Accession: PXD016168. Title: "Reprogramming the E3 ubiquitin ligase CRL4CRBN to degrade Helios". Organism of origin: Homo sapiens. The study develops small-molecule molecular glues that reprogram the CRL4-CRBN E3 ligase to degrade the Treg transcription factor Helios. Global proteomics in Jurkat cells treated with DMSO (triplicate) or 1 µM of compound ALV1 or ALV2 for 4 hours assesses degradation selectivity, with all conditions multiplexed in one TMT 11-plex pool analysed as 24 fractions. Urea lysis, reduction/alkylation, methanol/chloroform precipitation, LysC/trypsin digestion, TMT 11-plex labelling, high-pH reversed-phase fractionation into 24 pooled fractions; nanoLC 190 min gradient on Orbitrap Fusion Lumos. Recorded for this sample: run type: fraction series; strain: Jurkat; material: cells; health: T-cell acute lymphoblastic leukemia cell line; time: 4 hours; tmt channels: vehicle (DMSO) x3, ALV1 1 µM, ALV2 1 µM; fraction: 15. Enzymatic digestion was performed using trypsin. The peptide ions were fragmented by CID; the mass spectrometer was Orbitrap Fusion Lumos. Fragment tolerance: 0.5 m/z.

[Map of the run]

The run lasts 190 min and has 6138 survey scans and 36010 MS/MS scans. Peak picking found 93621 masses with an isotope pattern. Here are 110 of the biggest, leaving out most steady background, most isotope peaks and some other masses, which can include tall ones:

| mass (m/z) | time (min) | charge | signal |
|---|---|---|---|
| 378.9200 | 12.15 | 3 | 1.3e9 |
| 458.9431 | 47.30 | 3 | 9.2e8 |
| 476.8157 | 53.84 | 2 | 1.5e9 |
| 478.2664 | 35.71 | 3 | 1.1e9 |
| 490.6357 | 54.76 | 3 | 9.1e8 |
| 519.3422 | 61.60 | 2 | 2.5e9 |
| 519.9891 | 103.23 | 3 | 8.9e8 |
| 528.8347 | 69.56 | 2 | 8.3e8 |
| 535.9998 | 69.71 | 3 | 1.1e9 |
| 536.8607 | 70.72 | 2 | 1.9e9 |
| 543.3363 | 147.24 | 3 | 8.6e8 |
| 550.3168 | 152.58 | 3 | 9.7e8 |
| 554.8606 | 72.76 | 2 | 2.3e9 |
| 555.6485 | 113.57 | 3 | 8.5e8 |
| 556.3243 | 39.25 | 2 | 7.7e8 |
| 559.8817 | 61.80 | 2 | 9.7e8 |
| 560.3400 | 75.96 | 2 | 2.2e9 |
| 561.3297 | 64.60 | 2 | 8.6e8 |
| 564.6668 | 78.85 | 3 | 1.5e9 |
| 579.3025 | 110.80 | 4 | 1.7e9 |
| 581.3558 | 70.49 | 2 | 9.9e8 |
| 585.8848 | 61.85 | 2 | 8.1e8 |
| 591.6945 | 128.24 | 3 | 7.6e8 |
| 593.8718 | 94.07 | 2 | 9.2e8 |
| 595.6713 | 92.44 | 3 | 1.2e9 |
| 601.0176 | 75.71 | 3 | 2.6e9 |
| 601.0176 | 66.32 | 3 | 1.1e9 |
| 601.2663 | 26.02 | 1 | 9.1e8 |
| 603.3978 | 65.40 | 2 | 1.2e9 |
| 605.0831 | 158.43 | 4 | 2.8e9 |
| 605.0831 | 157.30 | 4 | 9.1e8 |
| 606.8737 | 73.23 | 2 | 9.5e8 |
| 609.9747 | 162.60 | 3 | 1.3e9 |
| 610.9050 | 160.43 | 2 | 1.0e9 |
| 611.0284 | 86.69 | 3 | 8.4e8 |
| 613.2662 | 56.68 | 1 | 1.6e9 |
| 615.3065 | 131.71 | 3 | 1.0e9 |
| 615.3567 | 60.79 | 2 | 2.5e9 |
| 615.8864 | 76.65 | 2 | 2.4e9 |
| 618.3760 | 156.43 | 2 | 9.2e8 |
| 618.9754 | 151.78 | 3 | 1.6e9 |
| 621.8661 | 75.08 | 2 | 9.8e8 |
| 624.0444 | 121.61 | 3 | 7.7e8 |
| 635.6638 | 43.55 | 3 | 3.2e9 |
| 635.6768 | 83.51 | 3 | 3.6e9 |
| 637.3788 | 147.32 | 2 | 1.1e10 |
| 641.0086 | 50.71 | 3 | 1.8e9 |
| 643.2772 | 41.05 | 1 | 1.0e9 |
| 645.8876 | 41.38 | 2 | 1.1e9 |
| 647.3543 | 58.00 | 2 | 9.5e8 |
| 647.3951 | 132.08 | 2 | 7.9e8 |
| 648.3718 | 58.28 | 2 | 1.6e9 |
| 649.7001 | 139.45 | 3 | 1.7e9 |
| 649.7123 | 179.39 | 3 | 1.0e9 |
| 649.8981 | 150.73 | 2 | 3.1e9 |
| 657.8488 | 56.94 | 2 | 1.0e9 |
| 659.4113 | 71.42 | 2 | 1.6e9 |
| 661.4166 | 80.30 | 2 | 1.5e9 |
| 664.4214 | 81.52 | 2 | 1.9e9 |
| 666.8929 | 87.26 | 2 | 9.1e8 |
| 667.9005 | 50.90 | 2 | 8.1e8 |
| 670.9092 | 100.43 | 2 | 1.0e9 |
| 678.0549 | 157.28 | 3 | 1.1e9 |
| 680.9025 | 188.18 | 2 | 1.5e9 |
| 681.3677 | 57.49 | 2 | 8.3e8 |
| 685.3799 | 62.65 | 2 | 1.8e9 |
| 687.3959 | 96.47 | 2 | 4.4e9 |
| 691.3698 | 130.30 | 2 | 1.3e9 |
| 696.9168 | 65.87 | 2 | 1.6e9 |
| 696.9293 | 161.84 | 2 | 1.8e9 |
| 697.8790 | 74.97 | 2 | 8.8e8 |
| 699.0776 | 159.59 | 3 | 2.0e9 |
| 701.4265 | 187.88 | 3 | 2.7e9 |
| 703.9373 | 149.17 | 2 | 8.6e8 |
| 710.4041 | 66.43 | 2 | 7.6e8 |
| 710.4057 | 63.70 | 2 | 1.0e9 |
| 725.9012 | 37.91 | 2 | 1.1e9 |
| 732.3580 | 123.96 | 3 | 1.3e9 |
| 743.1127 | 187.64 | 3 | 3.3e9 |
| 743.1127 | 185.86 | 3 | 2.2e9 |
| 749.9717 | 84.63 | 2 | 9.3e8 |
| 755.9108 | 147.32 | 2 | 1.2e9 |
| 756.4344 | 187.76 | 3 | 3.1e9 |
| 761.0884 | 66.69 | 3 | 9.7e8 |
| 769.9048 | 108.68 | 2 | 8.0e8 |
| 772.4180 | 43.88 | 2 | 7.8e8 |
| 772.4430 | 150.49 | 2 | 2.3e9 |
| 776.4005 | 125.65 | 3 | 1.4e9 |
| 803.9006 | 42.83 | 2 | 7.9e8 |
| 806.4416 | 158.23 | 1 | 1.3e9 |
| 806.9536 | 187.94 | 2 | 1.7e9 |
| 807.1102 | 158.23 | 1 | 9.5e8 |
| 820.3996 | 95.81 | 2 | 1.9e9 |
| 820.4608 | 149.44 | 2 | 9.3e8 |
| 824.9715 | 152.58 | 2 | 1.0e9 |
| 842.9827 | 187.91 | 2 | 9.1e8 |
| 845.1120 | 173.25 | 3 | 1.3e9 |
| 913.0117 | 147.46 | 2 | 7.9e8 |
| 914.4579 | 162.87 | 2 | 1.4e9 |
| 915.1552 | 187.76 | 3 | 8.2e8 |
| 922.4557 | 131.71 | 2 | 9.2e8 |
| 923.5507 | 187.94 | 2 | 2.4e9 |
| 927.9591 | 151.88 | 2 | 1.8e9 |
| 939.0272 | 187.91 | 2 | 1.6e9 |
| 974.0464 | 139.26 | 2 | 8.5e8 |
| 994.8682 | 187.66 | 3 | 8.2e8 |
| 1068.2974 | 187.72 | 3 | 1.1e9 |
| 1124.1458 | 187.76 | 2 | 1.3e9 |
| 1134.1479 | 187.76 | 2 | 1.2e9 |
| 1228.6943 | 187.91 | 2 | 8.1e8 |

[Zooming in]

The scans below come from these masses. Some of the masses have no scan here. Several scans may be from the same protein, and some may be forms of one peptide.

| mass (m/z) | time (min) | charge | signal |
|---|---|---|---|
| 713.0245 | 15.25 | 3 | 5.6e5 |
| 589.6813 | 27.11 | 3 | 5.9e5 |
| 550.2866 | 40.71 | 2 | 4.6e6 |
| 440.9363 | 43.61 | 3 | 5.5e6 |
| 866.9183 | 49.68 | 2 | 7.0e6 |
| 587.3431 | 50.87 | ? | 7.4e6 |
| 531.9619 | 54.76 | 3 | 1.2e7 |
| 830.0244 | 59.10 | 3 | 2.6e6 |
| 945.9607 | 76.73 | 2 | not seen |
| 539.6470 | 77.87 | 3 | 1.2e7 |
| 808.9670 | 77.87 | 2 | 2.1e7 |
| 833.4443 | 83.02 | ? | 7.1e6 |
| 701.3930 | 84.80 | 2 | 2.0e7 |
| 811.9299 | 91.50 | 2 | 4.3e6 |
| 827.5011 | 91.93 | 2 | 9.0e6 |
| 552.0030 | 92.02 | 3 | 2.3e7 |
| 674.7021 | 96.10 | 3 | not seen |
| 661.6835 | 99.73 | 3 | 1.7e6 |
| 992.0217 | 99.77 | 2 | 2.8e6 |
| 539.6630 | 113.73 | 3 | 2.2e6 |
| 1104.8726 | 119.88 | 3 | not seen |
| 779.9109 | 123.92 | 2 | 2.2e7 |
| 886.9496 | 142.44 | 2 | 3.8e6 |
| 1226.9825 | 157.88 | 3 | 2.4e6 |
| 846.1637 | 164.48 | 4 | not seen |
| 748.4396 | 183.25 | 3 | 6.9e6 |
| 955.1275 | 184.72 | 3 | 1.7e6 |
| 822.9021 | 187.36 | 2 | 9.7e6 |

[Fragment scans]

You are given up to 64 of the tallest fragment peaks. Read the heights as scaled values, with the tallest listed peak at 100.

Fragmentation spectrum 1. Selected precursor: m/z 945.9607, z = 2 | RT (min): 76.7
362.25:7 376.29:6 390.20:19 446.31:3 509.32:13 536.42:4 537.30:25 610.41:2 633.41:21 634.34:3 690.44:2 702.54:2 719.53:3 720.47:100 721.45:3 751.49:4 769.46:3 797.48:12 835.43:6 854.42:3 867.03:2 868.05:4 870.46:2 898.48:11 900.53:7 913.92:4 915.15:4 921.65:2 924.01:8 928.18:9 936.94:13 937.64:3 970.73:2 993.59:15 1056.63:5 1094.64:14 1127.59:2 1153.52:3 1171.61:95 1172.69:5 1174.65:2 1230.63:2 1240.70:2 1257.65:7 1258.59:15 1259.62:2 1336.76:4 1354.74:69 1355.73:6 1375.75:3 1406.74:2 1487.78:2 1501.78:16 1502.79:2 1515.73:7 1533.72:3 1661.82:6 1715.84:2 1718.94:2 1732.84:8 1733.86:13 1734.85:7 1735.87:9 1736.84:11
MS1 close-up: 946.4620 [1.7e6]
Suggested sequence: [TMT6plex]-C[Carbamidomethyl]FPYTGTDSPC[Carbamidomethyl]K[TMT6plex] - 99%
Source protein: Dipeptidyl peptidase 1 (CTSC, P53634)
Ions assigned: {"362.25": "a1", "376.29": "y1", "390.20": "b1", "509.32": "a2", "536.42": "y2", "537.30": "b2", "633.41": "y3", "702.54": "y4-H2O", "720.47": "y4", "721.45": "y4 isotope", "751.49": "y11++", "769.46": "a4", "797.48": "b4", "835.43": "y5", "898.48": "b5", "936.94": "p-H2O++", "993.59": "y7", "1056.63": "b7", "1094.64": "y8", "1153.52": "b8-H2O", "1171.61": "b8", "1172.69": "b8 isotope", "1257.65": "y9", "1258.59": "b9", "1259.62": "b9 isotope", "1336.76": "y10-H2O", "1354.74": "y10", "1355.73": "b10", "1501.78": "y11", "1502.79": "y11 isotope", "1515.73": "b11"}

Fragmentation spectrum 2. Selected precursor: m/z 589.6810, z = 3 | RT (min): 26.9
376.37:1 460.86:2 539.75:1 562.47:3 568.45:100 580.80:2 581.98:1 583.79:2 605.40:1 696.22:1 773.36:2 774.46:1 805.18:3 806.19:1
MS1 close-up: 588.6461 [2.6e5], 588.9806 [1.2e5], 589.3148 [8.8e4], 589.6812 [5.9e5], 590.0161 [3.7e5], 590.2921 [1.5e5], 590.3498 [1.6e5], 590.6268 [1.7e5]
Suggested sequence: [TMT6plex]-M[Oxidation]K[TMT6plex]GELEQTK[TMT6plex] - 90%
Source protein: Pre-mRNA-splicing regulator WTAP (WTAP, Q15007)
Ions assigned: none

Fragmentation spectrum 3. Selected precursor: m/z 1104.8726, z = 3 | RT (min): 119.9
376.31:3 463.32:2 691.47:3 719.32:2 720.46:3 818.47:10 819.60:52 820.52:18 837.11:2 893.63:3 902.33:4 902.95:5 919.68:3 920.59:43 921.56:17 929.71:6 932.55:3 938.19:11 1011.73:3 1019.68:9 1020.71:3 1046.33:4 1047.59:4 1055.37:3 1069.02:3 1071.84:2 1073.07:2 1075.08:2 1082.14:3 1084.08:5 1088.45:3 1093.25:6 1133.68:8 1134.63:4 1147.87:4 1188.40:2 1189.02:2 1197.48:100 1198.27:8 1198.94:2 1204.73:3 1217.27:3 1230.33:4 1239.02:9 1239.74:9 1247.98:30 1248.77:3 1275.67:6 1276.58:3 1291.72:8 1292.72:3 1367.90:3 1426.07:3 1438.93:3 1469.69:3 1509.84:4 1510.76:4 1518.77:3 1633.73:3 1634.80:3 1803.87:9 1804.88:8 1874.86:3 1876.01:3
Suggested sequence: [TMT6plex]-SEDSAVNNTQNEDGIAFSANVTPC[Carbamidomethyl]VSK[TMT6plex] - 99%
Source protein: Protein NPAT (NPAT, Q14207)
Ions assigned: {"376.31": "y1", "463.32": "y2", "719.32": "b5", "818.47": "b6", "819.60": "y5", "820.52": "y5 isotope", "837.11": "b14-H2O++", "893.63": "b15-H2O++", "920.59": "y6", "921.56": "y6 isotope", "932.55": "b7", "938.19": "b16++", "1019.68": "y7", "1020.71": "y7 isotope", "1133.68": "y8", "1134.63": "y8 isotope", "1197.48": "b21++", "1204.73": "y9", "1247.98": "b22++ or y21++", "1275.67": "b10", "1276.58": "b10 isotope", "1291.72": "y10", "1292.72": "y10 isotope", "1438.93": "y11", "1509.84": "y12", "1510.76": "y12 isotope", "1518.77": "b12", "1633.73": "b13", "1634.80": "b13 isotope", "1803.87": "b15", "1804.88": "b15 isotope", "1874.86": "b16", "1876.01": "b16 isotope"}

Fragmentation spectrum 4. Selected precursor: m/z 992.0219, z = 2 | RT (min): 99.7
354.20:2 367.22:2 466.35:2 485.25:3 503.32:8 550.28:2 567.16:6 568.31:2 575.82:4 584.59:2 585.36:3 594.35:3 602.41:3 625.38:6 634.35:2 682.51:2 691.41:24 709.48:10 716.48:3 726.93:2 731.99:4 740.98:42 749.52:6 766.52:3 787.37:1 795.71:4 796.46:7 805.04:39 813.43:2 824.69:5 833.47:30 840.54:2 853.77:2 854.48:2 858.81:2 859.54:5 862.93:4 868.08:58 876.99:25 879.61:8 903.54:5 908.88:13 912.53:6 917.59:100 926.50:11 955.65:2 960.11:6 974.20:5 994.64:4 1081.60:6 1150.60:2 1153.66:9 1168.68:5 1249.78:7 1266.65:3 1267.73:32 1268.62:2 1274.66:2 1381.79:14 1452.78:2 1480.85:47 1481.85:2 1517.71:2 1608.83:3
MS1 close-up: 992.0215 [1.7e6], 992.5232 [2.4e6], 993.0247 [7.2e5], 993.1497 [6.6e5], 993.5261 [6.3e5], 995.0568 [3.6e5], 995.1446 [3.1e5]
Suggested sequence: [TMT6plex]-HVQN[Deamidated]GLDSSVNVQGSVL - 98%
Source protein: Pre-mRNA-splicing regulator WTAP (WTAP, Q15007)
Ions assigned: {"466.35": "b2", "485.25": "y5-H2O", "503.32": "y5", "585.36": "y6-NH3", "594.35": "b3", "602.41": "y6", "691.41": "b4-H2O", "709.48": "b4", "716.48": "y7", "740.98": "b12++", "749.52": "b5-NH3", "766.52": "b5", "805.04": "b13++", "833.47": "b14++", "868.08": "b15-H2O++", "876.99": "b15++", "879.61": "b6", "917.59": "b16-H2O++", "926.50": "b16++", "994.64": "b7", "1081.60": "b8", "1150.60": "b9-H2O", "1168.68": "b9", "1249.78": "b10-H2O", "1267.73": "b10", "1268.62": "b10 isotope", "1274.66": "y13", "1381.79": "b11", "1480.85": "b12", "1481.85": "b12 isotope", "1608.83": "b13"}

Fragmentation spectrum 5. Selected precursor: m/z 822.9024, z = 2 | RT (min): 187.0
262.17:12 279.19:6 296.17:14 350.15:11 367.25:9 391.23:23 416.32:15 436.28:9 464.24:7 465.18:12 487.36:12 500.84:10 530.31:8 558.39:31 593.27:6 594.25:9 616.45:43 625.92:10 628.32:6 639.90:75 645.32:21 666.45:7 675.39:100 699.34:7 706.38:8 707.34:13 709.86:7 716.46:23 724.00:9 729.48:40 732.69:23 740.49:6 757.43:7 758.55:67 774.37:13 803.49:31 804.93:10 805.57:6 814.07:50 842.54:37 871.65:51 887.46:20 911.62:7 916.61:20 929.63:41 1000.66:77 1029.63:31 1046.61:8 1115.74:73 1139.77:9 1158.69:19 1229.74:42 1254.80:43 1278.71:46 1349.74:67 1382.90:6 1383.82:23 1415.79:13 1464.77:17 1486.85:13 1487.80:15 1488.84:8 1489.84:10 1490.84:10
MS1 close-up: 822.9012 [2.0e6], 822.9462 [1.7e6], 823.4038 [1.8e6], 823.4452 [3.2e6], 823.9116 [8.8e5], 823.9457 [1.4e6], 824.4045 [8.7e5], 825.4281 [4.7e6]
Suggested sequence: [TMT6plex]-NVDSILEDYANY - 99%
Source protein: Mortality factor 4-like protein 1 (MORF4L1, Q9UBU8)
Ions assigned: {"279.19": "y2-NH3", "296.17": "y2", "350.15": "y3-NH3", "367.25": "y3", "530.31": "y4", "558.39": "b3", "645.32": "y5", "740.49": "b5-H2O", "757.43": "y6-NH3", "758.55": "b5", "774.37": "y6", "814.07": "p-H2O++", "871.65": "b6", "887.46": "y7", "1000.66": "b7 or y8", "1115.74": "b8", "1278.71": "b9", "1349.74": "b10"}

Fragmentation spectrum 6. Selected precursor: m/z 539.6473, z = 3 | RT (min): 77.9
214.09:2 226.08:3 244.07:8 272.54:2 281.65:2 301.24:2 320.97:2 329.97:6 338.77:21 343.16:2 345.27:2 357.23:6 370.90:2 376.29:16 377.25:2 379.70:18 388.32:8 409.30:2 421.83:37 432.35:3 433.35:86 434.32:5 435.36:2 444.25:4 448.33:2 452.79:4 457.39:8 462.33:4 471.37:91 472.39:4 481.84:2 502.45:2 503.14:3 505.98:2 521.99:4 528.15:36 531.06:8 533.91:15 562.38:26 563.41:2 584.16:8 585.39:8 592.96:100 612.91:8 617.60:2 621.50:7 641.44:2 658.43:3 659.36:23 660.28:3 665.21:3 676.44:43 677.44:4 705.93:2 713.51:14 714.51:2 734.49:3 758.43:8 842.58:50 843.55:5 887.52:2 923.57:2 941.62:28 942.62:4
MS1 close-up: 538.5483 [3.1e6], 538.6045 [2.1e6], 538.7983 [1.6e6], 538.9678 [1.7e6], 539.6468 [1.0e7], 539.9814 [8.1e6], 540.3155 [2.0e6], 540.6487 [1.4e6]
Suggested sequence: [TMT6plex]-IEIQEVNEGK[TMT6plex] - 99%
Source protein: Sperm-associated antigen 1 (SPAG1, Q07617)
Ions assigned: {"338.77": "y4++", "376.29": "y1", "377.25": "y1 isotope", "379.70": "y5-NH3++ or y5-H2O++", "388.32": "y5++", "421.83": "b5++", "433.35": "y2", "434.32": "y2 isotope", "452.79": "y6++", "462.33": "b6-H2O++", "471.37": "b6++", "528.15": "b7++", "533.91": "p-H2O+++", "562.38": "y3", "563.41": "y3 isotope", "592.96": "b8++", "621.50": "b9++", "658.43": "y4-H2O", "659.36": "y4-NH3", "660.28": "y4-NH3 isotope", "676.44": "y4", "677.44": "y4 isotope", "713.51": "b4", "714.51": "b4 isotope", "758.43": "y5-NH3", "842.58": "b5", "843.55": "b5 isotope", "941.62": "b6", "942.62": "b6 isotope"}

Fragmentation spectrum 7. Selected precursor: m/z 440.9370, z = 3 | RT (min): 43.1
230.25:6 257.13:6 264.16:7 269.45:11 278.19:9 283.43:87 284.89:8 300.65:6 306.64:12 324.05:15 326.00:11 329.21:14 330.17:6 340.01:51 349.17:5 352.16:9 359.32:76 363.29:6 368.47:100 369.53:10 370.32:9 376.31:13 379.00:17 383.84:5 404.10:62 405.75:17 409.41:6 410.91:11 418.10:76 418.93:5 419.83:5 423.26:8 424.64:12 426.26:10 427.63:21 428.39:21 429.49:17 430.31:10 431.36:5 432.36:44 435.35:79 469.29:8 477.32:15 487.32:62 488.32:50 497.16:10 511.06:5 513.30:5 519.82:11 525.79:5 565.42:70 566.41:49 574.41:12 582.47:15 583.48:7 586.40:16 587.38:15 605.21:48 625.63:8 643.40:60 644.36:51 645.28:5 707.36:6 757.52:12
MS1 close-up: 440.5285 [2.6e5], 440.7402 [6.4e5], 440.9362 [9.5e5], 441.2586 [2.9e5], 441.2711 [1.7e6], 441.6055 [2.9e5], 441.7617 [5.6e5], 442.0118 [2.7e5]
Suggested sequence: [TMT6plex]-VVHLGVGTPGR - 99%
Source protein: Protein CMSS1 (CMSS1, Q9BQ75)
Ions assigned: {"283.43": "b3++", "329.21": "y3", "340.01": "b4++", "359.32": "b5-H2O++", "368.47": "b5++", "379.00": "y8++", "418.10": "b6++", "428.39": "b2", "430.31": "y4", "435.35": "p-H2O+++", "469.29": "y5-H2O", "487.32": "y5", "497.16": "y10++ or b8++", "565.42": "b3", "586.40": "y6", "643.40": "y7"}

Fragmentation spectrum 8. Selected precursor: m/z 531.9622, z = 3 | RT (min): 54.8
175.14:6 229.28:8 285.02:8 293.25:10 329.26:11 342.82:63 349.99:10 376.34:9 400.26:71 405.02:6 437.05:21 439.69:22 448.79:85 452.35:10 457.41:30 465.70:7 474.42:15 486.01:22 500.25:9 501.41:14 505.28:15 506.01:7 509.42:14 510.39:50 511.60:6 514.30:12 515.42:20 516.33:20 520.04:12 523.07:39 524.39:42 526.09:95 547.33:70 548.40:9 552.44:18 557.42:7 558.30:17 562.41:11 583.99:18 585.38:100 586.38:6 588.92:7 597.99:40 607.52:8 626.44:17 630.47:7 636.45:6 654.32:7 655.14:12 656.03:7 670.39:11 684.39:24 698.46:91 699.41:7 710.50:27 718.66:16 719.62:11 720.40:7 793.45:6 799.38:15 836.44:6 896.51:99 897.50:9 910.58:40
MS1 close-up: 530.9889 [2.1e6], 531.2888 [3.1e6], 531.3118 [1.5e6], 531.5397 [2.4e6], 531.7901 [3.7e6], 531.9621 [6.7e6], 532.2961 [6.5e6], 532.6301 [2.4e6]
Suggested sequence: [TMT6plex]-VQQLPDHFGPAR - 99%
Source protein: Polycomb protein SCMH1 (SCMH1, Q96GD3)
Ions assigned: {"175.14": "y1", "329.26": "b1", "342.82": "y6++", "400.26": "y4", "448.79": "y8++", "457.41": "b2", "505.28": "y9++", "515.42": "b7-H2O++", "524.39": "b7++", "526.09": "p-H2O+++", "547.33": "y5", "548.40": "y5 isotope", "557.42": "a3", "585.38": "b3", "586.38": "b3 isotope", "588.92": "b8-H2O++", "597.99": "b8++", "626.44": "b9++", "684.39": "y6", "698.46": "b4", "699.41": "b4 isotope", "710.50": "b11++", "799.38": "y7", "896.51": "y8", "897.50": "y8 isotope", "910.58": "b6"}

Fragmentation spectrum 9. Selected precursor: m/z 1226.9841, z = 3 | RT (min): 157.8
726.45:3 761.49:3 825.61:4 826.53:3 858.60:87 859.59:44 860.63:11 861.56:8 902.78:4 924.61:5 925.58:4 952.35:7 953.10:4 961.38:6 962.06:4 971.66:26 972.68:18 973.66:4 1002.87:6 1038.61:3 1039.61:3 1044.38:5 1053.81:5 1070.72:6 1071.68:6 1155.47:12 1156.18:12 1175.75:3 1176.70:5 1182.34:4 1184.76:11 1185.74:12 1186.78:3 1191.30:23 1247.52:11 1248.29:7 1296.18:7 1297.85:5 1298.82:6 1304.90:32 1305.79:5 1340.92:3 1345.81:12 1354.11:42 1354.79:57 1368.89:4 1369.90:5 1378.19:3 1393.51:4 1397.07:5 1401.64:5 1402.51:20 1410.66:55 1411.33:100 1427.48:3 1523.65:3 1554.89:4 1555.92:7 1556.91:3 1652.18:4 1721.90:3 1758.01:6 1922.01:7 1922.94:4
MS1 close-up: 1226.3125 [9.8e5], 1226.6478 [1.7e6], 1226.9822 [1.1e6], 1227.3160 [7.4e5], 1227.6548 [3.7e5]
Suggested sequence: [TMT6plex]-SYFVVVN[Deamidated]HSQSQDTVTTGEALNVIPGAQEK[TMT6plex] picked at isotope +1 - 55%; else [TMT6plex]-SYFVVVNHSQSQ[Deamidated]DTVTTGEALNVIPGAQEK[TMT6plex] picked at isotope +1 - 15%; else [TMT6plex]-SYFVVVNHSQ[Deamidated]SQDTVTTGEALNVIPGAQEK[TMT6plex] picked at isotope +1 - 15%
Source protein: Protein NPAT (NPAT, Q14207)
Ions assigned, taking the likeliest candidate: {"726.45": "b4", "761.49": "y5", "825.61": "b5", "858.60": "y6", "859.59": "y6 isotope", "924.61": "b6", "925.58": "b6 isotope", "971.66": "y7", "972.68": "y7 isotope", "1039.61": "b7", "1070.72": "y8", "1155.47": "b19++", "1176.70": "b8", "1184.76": "y9", "1191.30": "b20++", "1247.52": "b21++", "1297.85": "y10", "1304.90": "b22++", "1354.11": "b23++", "1368.89": "y11", "1410.66": "b24++", "1427.48": "y25++", "1554.89": "y13", "1652.18": "b29++", "1721.90": "b13", "1922.01": "b15", "1922.94": "b15 isotope"}

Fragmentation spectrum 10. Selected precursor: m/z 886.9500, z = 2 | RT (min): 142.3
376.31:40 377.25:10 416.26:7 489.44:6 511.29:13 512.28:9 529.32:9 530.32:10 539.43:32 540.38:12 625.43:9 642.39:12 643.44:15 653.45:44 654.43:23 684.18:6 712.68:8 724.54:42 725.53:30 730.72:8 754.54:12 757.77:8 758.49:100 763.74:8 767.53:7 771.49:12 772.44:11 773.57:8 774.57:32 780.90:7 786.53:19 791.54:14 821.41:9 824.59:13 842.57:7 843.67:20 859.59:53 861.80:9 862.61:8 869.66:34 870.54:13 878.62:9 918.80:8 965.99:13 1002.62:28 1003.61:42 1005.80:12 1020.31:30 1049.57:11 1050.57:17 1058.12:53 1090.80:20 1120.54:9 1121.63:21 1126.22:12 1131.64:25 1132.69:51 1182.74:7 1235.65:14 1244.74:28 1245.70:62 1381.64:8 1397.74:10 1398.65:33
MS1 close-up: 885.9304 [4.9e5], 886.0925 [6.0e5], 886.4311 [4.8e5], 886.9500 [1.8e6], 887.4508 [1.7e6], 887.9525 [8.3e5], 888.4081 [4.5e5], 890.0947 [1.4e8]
Suggested sequence: NVDSILEDYANYK[TMT6plex] - 99%
Source protein: Mortality factor 4-like protein 1 (MORF4L1, Q9UBU8)
Ions assigned: {"376.31": "y1", "377.25": "y1 isotope", "416.26": "b4", "511.29": "b5-H2O", "529.32": "b5", "539.43": "y2", "540.38": "y2 isotope", "625.43": "b6-NH3", "642.39": "b6", "653.45": "y3", "654.43": "y3 isotope", "724.54": "y4", "754.54": "b7-NH3", "771.49": "b7", "1002.62": "y6", "1049.57": "b9", "1120.54": "b10", "1131.64": "y7", "1244.74": "y8", "1397.74": "b12"}

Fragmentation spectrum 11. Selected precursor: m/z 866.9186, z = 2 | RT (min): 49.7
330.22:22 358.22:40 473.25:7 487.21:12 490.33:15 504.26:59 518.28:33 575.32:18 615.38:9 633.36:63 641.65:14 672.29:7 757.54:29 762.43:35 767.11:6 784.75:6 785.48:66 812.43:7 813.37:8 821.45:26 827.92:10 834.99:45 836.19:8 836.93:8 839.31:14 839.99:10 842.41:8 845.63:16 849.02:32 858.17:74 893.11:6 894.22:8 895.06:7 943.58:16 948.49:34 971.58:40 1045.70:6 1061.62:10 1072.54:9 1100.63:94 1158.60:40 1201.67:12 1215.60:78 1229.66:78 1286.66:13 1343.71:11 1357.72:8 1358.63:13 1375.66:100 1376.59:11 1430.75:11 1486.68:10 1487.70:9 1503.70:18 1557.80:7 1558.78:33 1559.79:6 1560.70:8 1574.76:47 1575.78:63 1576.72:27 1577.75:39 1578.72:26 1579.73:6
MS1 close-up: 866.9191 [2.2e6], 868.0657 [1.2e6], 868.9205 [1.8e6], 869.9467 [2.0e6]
Suggested sequence: [TMT6plex]-QC[Carbamidomethyl]GPLWEEGGSGAR - 99%
Source protein: OTU domain-containing protein 3 (OTUD3, Q5T2D3)
Ions assigned: {"330.22": "a1", "358.22": "b1", "487.21": "y6-NH3", "490.33": "a2", "504.26": "y6", "518.28": "b2", "575.32": "b3", "615.38": "y7-H2O", "633.36": "y7", "672.29": "b4", "757.54": "a5", "762.43": "y8", "785.48": "b5", "858.17": "p-H2O++", "943.58": "a6", "948.49": "y9", "971.58": "b6", "1061.62": "y10", "1100.63": "b7", "1158.60": "y11", "1201.67": "a8", "1215.60": "y12", "1229.66": "b8", "1286.66": "b9", "1343.71": "b10", "1357.72": "y13-H2O", "1358.63": "y13-NH3", "1375.66": "y13", "1376.59": "y13 isotope", "1430.75": "b11", "1558.78": "b13", "1559.79": "b13 isotope"}

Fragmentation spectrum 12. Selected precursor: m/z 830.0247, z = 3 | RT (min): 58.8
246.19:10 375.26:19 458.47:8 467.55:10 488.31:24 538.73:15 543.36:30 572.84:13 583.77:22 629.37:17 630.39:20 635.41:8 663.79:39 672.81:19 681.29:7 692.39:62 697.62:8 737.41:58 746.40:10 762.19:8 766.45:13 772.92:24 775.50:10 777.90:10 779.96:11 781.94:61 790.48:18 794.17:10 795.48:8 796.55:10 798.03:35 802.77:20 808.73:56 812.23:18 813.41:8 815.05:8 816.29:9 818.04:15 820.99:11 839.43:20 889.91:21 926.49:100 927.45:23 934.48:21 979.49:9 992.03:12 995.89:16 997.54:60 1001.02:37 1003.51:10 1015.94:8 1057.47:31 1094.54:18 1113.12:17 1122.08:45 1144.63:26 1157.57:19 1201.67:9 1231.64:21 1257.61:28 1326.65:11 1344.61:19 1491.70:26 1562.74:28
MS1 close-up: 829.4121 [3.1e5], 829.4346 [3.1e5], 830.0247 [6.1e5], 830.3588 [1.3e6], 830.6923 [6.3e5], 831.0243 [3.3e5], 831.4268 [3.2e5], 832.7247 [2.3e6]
Suggested sequence: [TMT6plex]-NQASC[Carbamidomethyl]GSC[Carbamidomethyl]YSFASM[Oxidation]GM[Oxidation]LEAR - 99%
Source protein: Dipeptidyl peptidase 1 (CTSC, P53634)
Ions assigned: {"246.19": "y2", "375.26": "y3", "488.31": "y4", "543.36": "b3", "572.84": "y10++", "629.37": "b9++", "630.39": "b4", "635.41": "y5", "663.79": "b10-H2O++", "672.81": "b10++", "692.39": "y6", "737.41": "b11-H2O++", "746.40": "b11++", "772.92": "b12-H2O++", "777.90": "y13++", "781.94": "b12++", "790.48": "b5", "839.43": "y7", "889.91": "b14-H2O++", "926.49": "y8", "934.48": "b7", "979.49": "y9-H2O", "992.03": "b16-H2O++", "997.54": "y9", "1001.02": "b16++", "1057.47": "b17++", "1094.54": "b8", "1113.12": "b18-H2O++", "1122.08": "b18++", "1144.63": "y10", "1157.57": "b19++", "1231.64": "y11", "1257.61": "b9", "1326.65": "b10-H2O", "1344.61": "b10", "1491.70": "b11", "1562.74": "b12"}

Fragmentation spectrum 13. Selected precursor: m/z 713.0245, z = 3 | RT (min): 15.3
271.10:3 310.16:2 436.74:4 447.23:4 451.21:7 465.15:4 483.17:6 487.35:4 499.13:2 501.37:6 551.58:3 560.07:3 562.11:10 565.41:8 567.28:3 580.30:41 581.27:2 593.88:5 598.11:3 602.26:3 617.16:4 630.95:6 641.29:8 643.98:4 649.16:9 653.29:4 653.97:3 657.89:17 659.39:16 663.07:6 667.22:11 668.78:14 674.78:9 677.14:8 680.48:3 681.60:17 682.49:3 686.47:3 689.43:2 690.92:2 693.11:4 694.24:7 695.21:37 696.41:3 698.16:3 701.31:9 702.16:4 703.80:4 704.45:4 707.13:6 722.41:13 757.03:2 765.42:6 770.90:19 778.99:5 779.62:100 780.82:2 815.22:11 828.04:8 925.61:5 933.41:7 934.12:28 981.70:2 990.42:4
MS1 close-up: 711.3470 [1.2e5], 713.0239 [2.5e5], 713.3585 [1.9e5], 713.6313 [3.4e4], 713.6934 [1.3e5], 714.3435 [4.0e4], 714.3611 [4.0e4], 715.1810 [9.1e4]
Suggested sequence: [TMT6plex]-K[TMT6plex]VGEEQGQENPPDHD - 99%
Source protein: Lysine-specific demethylase 3B (KDM3B, Q7LBC6)
Ions assigned: {"271.10": "y2", "465.15": "y4-H2O", "483.17": "y4", "562.11": "y5-H2O", "565.41": "b6++", "580.30": "y5", "581.27": "y5 isotope", "593.88": "b7++", "649.16": "b8-H2O++", "657.89": "b8++", "686.47": "b2", "694.24": "y6", "722.41": "b9++", "770.90": "b10-NH3++ or b10-H2O++", "779.62": "b10++", "828.04": "b11++", "934.12": "b13++"}

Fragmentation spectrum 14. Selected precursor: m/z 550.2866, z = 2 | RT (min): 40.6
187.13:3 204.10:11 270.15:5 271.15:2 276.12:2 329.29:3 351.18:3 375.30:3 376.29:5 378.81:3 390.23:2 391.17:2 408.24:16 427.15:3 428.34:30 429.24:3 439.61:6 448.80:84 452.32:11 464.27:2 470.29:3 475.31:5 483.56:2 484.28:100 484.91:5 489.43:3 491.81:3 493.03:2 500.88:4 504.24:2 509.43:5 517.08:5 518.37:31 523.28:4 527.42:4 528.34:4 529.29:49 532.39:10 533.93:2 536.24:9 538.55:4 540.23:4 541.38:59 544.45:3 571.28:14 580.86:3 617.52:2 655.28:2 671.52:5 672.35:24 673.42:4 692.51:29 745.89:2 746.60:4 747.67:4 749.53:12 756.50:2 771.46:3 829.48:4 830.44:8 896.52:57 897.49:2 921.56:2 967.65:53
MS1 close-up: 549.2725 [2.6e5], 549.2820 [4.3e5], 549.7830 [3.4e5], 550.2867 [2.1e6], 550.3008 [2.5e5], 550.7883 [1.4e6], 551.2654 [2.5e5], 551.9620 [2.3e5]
Suggested sequence: [TMT6plex]-VVTYGM[Oxidation]AN - 99%
Source protein: Synaptic vesicle membrane protein VAT-1 homolog (VAT1, Q99536)
Ions assigned: {"187.13": "y2-NH3", "204.10": "y2", "329.29": "b1", "351.18": "y3", "390.23": "y4-H2O", "391.17": "y4-NH3", "408.24": "y4", "428.34": "b2", "429.24": "b2 isotope", "529.29": "b3", "541.38": "p-H2O++", "571.28": "y5", "655.28": "y6-NH3", "672.35": "y6", "673.42": "y6 isotope", "692.51": "b4", "749.53": "b5", "771.46": "y7", "896.52": "b6", "897.49": "b6 isotope", "967.65": "b7"}

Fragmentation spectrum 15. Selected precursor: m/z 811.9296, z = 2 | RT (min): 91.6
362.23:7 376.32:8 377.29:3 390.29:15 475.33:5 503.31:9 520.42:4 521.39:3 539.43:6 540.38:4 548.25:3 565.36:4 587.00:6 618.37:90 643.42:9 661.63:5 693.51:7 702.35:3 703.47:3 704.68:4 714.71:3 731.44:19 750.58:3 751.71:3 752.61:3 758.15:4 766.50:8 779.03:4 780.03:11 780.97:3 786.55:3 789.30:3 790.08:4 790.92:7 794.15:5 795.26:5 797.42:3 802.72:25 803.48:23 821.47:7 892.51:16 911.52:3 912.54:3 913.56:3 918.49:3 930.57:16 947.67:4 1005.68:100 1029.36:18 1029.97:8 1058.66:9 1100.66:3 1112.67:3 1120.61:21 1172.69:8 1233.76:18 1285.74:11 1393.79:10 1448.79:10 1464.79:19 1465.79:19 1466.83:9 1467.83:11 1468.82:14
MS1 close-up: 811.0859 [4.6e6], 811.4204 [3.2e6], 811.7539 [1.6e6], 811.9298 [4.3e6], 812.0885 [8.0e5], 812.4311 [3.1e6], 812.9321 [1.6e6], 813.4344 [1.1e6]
Suggested sequence: [TMT6plex]-C[Carbamidomethyl]LDLAQQNLYR - 50%; else [TMT6plex]-C[Carbamidomethyl]LDIAQQNLYR - 50%
The sequence fits with Ile and with Leu.
Source protein: Zinc finger protein 43 (ZNF43, P17038) (or a close relative)
Ions assigned, taking the likeliest candidate: {"362.23": "a1", "390.29": "b1", "475.33": "a2", "503.31": "b2", "548.25": "y4-NH3", "565.36": "y4", "618.37": "b3", "693.51": "y5", "731.44": "b4", "821.47": "y6", "892.51": "y7", "930.57": "b6", "1005.68": "y8", "1058.66": "b7", "1120.61": "y9", "1172.69": "b8", "1233.76": "y10", "1285.74": "b9", "1448.79": "b10"}

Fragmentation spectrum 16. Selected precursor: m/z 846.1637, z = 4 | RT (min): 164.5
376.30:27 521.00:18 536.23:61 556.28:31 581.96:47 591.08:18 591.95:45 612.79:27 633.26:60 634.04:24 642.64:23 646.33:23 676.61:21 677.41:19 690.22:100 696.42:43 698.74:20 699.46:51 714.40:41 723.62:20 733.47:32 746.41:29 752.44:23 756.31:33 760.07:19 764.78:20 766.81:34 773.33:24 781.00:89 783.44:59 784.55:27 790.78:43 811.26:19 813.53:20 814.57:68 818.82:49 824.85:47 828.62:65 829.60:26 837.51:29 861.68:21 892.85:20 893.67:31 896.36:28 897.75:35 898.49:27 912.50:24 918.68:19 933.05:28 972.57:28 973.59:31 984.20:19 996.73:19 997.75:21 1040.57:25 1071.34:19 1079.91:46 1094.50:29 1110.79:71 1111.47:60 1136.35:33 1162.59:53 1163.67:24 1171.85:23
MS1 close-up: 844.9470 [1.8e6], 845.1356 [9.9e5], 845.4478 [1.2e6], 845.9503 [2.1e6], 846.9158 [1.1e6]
Suggested sequence: [TMT6plex]-EAGGTTTSNNPEEATLQNLLAQESC[Carbamidomethyl]C[Carbamidomethyl]K[TMT6plex] - 99%
Source protein: Tesmin (TESMIN, Q9Y4I5)
Ions assigned: {"376.30": "y1", "521.00": "y6++", "536.23": "y2", "612.79": "y8++", "696.42": "y3", "746.41": "b6", "783.44": "y4", "784.55": "y4 isotope", "897.75": "y13++", "912.50": "y5", "933.05": "y14++", "997.75": "y15++", "1040.57": "y6", "1079.91": "b19++", "1094.50": "y7-NH3", "1110.79": "y17++", "1111.47": "y7", "1136.35": "b20++", "1162.59": "b10", "1163.67": "b10 isotope", "1171.85": "b21++"}

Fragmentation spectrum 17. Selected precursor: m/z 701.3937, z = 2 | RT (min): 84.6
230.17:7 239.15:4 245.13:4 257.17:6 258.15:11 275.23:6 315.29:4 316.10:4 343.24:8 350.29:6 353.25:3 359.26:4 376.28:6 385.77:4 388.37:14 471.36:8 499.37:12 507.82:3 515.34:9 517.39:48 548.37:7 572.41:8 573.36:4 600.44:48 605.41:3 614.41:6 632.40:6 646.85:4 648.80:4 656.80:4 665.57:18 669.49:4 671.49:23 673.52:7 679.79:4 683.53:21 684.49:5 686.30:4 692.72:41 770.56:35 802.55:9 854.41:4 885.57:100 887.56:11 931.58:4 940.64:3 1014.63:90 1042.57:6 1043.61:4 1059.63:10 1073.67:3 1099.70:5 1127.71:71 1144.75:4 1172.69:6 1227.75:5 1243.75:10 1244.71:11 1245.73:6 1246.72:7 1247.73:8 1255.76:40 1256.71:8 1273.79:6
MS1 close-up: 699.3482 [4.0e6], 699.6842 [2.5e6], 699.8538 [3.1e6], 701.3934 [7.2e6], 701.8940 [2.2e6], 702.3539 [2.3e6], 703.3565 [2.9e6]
Suggested sequence: no peptide assigned

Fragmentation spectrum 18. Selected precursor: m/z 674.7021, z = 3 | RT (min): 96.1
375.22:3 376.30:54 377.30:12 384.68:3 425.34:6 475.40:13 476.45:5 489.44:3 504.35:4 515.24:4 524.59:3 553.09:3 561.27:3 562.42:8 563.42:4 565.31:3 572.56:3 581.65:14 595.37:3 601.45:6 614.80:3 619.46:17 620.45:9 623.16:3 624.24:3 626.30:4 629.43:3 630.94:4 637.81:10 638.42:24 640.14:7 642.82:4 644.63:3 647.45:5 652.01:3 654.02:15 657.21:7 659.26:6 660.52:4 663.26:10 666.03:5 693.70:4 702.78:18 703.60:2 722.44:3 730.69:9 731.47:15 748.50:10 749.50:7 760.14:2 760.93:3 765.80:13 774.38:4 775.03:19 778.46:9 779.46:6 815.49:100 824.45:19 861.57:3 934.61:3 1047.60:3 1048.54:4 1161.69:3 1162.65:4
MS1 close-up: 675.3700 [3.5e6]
Suggested sequence: [TMT6plex]-SWSSTPTAGGIEGSVK[TMT6plex] - 99%
Source protein: CAP-Gly domain-containing linker protein 4 (CLIP4, Q8N3C7)
Ions assigned: {"376.30": "y1", "377.30": "y1 isotope", "475.40": "y2", "476.45": "y2 isotope", "562.42": "y3", "563.42": "y3 isotope", "581.65": "b10++", "601.45": "y4-H2O", "619.46": "y4", "620.45": "y4 isotope", "637.81": "b11++", "702.78": "b12++", "748.50": "y5", "774.38": "b14++", "778.46": "b5", "861.57": "y6", "1047.60": "b8", "1161.69": "b10"}

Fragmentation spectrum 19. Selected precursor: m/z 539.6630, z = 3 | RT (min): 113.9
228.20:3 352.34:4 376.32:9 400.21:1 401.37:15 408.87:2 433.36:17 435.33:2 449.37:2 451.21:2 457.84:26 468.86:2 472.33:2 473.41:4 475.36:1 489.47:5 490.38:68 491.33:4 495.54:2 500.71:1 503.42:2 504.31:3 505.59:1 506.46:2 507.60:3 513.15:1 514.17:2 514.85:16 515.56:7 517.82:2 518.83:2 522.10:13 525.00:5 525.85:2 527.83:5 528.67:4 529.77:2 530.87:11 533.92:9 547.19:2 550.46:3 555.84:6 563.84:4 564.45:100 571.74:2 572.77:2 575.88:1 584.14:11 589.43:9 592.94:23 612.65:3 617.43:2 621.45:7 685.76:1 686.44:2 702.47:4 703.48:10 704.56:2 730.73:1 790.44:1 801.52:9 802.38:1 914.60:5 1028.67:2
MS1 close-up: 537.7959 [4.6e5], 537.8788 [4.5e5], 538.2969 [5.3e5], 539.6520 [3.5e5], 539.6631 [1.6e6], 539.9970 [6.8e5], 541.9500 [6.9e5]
Suggested sequence: [TMT6plex]-ASSLNVLNVGGK[TMT6plex] - 99%
Source protein: Isoform J of Kinesin light chain 1 (KLC1, Q07866-4) (or a close relative)
Ions assigned: {"376.32": "y1", "401.37": "b6++", "408.87": "y6++", "433.36": "y2", "457.84": "b7++", "473.41": "y3-NH3", "490.38": "y3", "491.33": "y3 isotope", "514.85": "b8++", "515.56": "y8++", "533.92": "p-H2O+++", "564.45": "b9++", "584.14": "b10-H2O++", "589.43": "y4", "592.94": "b10++", "621.45": "b11++", "702.47": "b5", "703.48": "y5", "704.56": "y5 isotope", "801.52": "b6", "802.38": "b6 isotope", "914.60": "b7", "1028.67": "b8"}

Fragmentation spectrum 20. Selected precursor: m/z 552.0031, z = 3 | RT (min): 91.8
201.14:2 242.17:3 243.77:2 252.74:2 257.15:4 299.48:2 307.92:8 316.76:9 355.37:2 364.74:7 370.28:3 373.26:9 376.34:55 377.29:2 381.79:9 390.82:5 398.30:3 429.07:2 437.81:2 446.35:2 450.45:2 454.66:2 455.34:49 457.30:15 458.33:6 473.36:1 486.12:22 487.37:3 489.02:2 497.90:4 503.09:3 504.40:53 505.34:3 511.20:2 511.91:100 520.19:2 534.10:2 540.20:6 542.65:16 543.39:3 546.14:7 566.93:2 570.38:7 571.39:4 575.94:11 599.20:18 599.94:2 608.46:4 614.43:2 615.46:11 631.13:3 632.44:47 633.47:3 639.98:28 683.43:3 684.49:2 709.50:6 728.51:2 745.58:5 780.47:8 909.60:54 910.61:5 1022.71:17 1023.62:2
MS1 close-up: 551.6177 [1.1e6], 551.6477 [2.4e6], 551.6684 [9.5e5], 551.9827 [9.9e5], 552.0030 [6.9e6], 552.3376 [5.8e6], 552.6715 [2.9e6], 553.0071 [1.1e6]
Suggested sequence: [TMT6plex]-PAPLTAEIQQK[TMT6plex] - 99%
Source protein: Dipeptidyl peptidase 1 (CTSC, P53634)
Ions assigned: {"316.76": "y3++", "370.28": "a2", "373.26": "y4++", "376.34": "y1", "377.29": "y1 isotope", "381.79": "b6-H2O++", "390.82": "b6++", "398.30": "b2", "437.81": "y5++", "446.35": "b7-H2O++", "455.34": "b7++", "504.40": "y2", "505.34": "y2 isotope", "511.91": "b8++", "566.93": "b9-H2O++", "575.94": "b9++", "608.46": "b4", "614.43": "y3-H2O", "615.46": "y3-NH3", "632.44": "y3", "633.47": "y3 isotope", "639.98": "b10++", "709.50": "b5", "745.58": "y4", "780.47": "b6", "909.60": "b7", "910.61": "b7 isotope", "1022.71": "b8", "1023.62": "b8 isotope"}

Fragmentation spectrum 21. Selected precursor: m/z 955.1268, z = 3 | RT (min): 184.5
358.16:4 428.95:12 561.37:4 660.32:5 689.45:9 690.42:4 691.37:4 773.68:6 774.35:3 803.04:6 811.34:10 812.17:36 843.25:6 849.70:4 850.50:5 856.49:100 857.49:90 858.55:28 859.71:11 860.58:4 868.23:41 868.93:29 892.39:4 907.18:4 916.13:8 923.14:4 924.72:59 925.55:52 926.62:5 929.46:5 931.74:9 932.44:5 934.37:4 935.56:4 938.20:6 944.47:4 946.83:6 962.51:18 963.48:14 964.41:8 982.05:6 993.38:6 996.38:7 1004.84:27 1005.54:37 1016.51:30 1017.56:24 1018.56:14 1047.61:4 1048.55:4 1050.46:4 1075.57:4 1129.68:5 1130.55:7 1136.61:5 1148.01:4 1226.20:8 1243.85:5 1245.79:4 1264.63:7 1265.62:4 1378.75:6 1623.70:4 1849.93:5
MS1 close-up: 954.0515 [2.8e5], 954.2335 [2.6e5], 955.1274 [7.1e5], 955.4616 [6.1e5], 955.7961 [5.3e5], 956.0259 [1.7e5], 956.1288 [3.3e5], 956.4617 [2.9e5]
Suggested sequence: [TMT6plex]-SEDQC[Carbamidomethyl]ISSQLDELLC[Carbamidomethyl]PPTTVEGR - 90%
Source protein: Nuclear receptor coactivator 1 (NCOA1, Q15788)
Ions assigned: {"428.95": "y8++", "689.45": "b4", "690.42": "b4 isotope", "811.34": "b12++", "856.49": "y8", "868.23": "b13++", "924.72": "b14++", "944.47": "b6-H2O", "962.51": "b6", "963.48": "b6 isotope", "1004.84": "b15++", "1016.51": "y9", "1017.56": "y9 isotope", "1129.68": "y10", "1136.61": "b8", "1264.63": "b9", "1265.62": "b9 isotope"}

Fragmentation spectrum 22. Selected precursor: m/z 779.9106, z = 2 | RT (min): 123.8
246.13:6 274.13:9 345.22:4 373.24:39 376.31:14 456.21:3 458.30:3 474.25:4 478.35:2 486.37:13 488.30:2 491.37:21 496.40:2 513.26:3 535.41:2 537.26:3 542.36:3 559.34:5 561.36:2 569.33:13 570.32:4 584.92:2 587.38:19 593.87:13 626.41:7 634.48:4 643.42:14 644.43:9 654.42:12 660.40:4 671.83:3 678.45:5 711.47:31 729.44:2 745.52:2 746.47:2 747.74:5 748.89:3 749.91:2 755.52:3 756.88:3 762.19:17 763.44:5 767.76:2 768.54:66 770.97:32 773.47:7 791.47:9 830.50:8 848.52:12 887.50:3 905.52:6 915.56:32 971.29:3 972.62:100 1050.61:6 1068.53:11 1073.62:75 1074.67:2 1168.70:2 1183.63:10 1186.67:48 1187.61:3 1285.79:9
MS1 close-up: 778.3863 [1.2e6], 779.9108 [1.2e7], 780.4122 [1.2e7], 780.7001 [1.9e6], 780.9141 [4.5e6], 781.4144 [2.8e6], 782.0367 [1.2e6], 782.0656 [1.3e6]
Suggested sequence: C[Carbamidomethyl]LVLTGFGGYDK[TMT6plex] - 99%
Source protein: Synaptic vesicle membrane protein VAT-1 homolog (VAT1, Q99536)
Ions assigned: {"246.13": "a2", "274.13": "b2", "345.22": "a3", "373.24": "b3", "376.31": "y1", "474.25": "y2-NH3", "486.37": "b4", "491.37": "y2", "559.34": "a5", "569.33": "b5-H2O", "587.38": "b5", "593.87": "y9++", "626.41": "b6-H2O", "643.42": "y10++", "644.43": "b6", "654.42": "y3", "711.47": "y4", "763.44": "a7", "768.54": "y5", "770.97": "p-H2O++", "773.47": "b7-H2O", "791.47": "b7", "830.50": "b8-H2O", "848.52": "b8", "887.50": "b9-H2O", "905.52": "b9", "915.56": "y6", "972.62": "y7", "1050.61": "b10-H2O", "1068.53": "b10", "1073.62": "y8", "1074.67": "y8 isotope", "1168.70": "y9-H2O", "1183.63": "b11", "1186.67": "y9", "1187.61": "y9 isotope", "1285.79": "y10"}

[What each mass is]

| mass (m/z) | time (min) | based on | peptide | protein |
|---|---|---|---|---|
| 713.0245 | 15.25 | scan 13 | [TMT6plex]-K[TMT6plex]VGEEQGQENPPDHD | KDM3B |
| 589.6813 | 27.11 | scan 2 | [TMT6plex]-M[Oxidation]K[TMT6plex]GELEQTK[TMT6plex] | WTAP |
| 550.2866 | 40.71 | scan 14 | [TMT6plex]-VVTYGM[Oxidation]AN | VAT1 |
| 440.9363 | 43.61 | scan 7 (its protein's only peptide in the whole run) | [TMT6plex]-VVHLGVGTPGR | CMSS1 (rests on one peptide) |
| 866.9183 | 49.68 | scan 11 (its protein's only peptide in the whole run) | [TMT6plex]-QC[Carbamidomethyl]GPLWEEGGSGAR | OTUD3 (rests on one peptide) |
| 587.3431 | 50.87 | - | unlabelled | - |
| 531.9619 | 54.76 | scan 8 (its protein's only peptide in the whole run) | [TMT6plex]-VQQLPDHFGPAR | SCMH1 (rests on one peptide) |
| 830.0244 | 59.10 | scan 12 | [TMT6plex]-NQASC[Carbamidomethyl]GSC[Carbamidomethyl]YSFASM[Oxidation]GM[Oxidation]LEAR | CTSC |
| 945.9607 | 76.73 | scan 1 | [TMT6plex]-C[Carbamidomethyl]FPYTGTDSPC[Carbamidomethyl]K[TMT6plex] | CTSC |
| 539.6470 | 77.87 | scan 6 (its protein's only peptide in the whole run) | [TMT6plex]-IEIQEVNEGK[TMT6plex] | SPAG1 (rests on one peptide) |
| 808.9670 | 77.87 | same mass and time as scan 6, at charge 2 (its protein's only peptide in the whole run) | [TMT6plex]-IEIQEVNEGK[TMT6plex] | SPAG1 (rests on one peptide) |
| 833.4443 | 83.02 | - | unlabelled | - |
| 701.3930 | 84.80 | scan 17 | unlabelled | - |
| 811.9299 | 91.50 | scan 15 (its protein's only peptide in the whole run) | [TMT6plex]-C[Carbamidomethyl]LDLAQQNLYR (I or L uncertain) | ZNF43 (or a close relative) (rests on one peptide) |
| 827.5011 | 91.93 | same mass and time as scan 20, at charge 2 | [TMT6plex]-PAPLTAEIQQK[TMT6plex] | CTSC |
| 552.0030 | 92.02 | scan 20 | [TMT6plex]-PAPLTAEIQQK[TMT6plex] | CTSC |
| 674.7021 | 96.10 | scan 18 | [TMT6plex]-SWSSTPTAGGIEGSVK[TMT6plex] | CLIP4 |
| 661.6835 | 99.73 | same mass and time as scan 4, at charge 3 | [TMT6plex]-HVQN[Deamidated]GLDSSVNVQGSVL | WTAP |
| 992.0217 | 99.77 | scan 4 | [TMT6plex]-HVQN[Deamidated]GLDSSVNVQGSVL | WTAP |
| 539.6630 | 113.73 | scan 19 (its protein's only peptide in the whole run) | [TMT6plex]-ASSLNVLNVGGK[TMT6plex] | KLC1 (or a close relative) (rests on one peptide) |
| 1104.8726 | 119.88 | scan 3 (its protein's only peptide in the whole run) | [TMT6plex]-SEDSAVNNTQNEDGIAFSANVTPC[Carbamidomethyl]VSK[TMT6plex] | NPAT (rests on one peptide) |
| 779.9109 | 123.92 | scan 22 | C[Carbamidomethyl]LVLTGFGGYDK[TMT6plex] | VAT1 |
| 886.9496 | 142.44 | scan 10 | NVDSILEDYANYK[TMT6plex] | MORF4L1 |
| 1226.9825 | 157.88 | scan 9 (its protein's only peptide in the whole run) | [TMT6plex]-SYFVVVN[Deamidated]HSQSQDTVTTGEALNVIPGAQEK[TMT6plex] picked at isotope +1 (uncertain) | NPAT (rests on one peptide) |
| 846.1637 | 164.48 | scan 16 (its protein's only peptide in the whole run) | [TMT6plex]-EAGGTTTSNNPEEATLQNLLAQESC[Carbamidomethyl]C[Carbamidomethyl]K[TMT6plex] | TESMIN (rests on one peptide) |
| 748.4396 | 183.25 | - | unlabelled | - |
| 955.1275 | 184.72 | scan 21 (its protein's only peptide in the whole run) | [TMT6plex]-SEDQC[Carbamidomethyl]ISSQLDELLC[Carbamidomethyl]PPTTVEGR | NCOA1 (rests on one peptide) |
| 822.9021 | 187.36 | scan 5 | [TMT6plex]-NVDSILEDYANY | MORF4L1 |

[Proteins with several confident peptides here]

- Scans 1, 12 and 20: 3 peptides of Dipeptidyl peptidase 1 (CTSC, P53634). These scans cover residues 217-227, 251-270 and 321-332 of its 463 residues.
- Scans 2 and 4: 2 peptides of Pre-mRNA-splicing regulator WTAP (WTAP, Q15007). These scans cover residues 124-132 and 380-396 of its 396 residues.
- Scans 3 and 9: 2 peptides of Protein NPAT (NPAT, Q14207). These scans cover residues 170-199 and 819-845 of its 1427 residues.
- Scans 5 and 10: 2 peptides of Mortality factor 4-like protein 1 (MORF4L1, Q9UBU8). These scans cover residues 228-240 of its 362 residues.
- Scans 14 and 22: 2 peptides of Synaptic vesicle membrane protein VAT-1 homolog (VAT1, Q99536). These scans cover residues 50-61 and 282-289 of its 393 residues.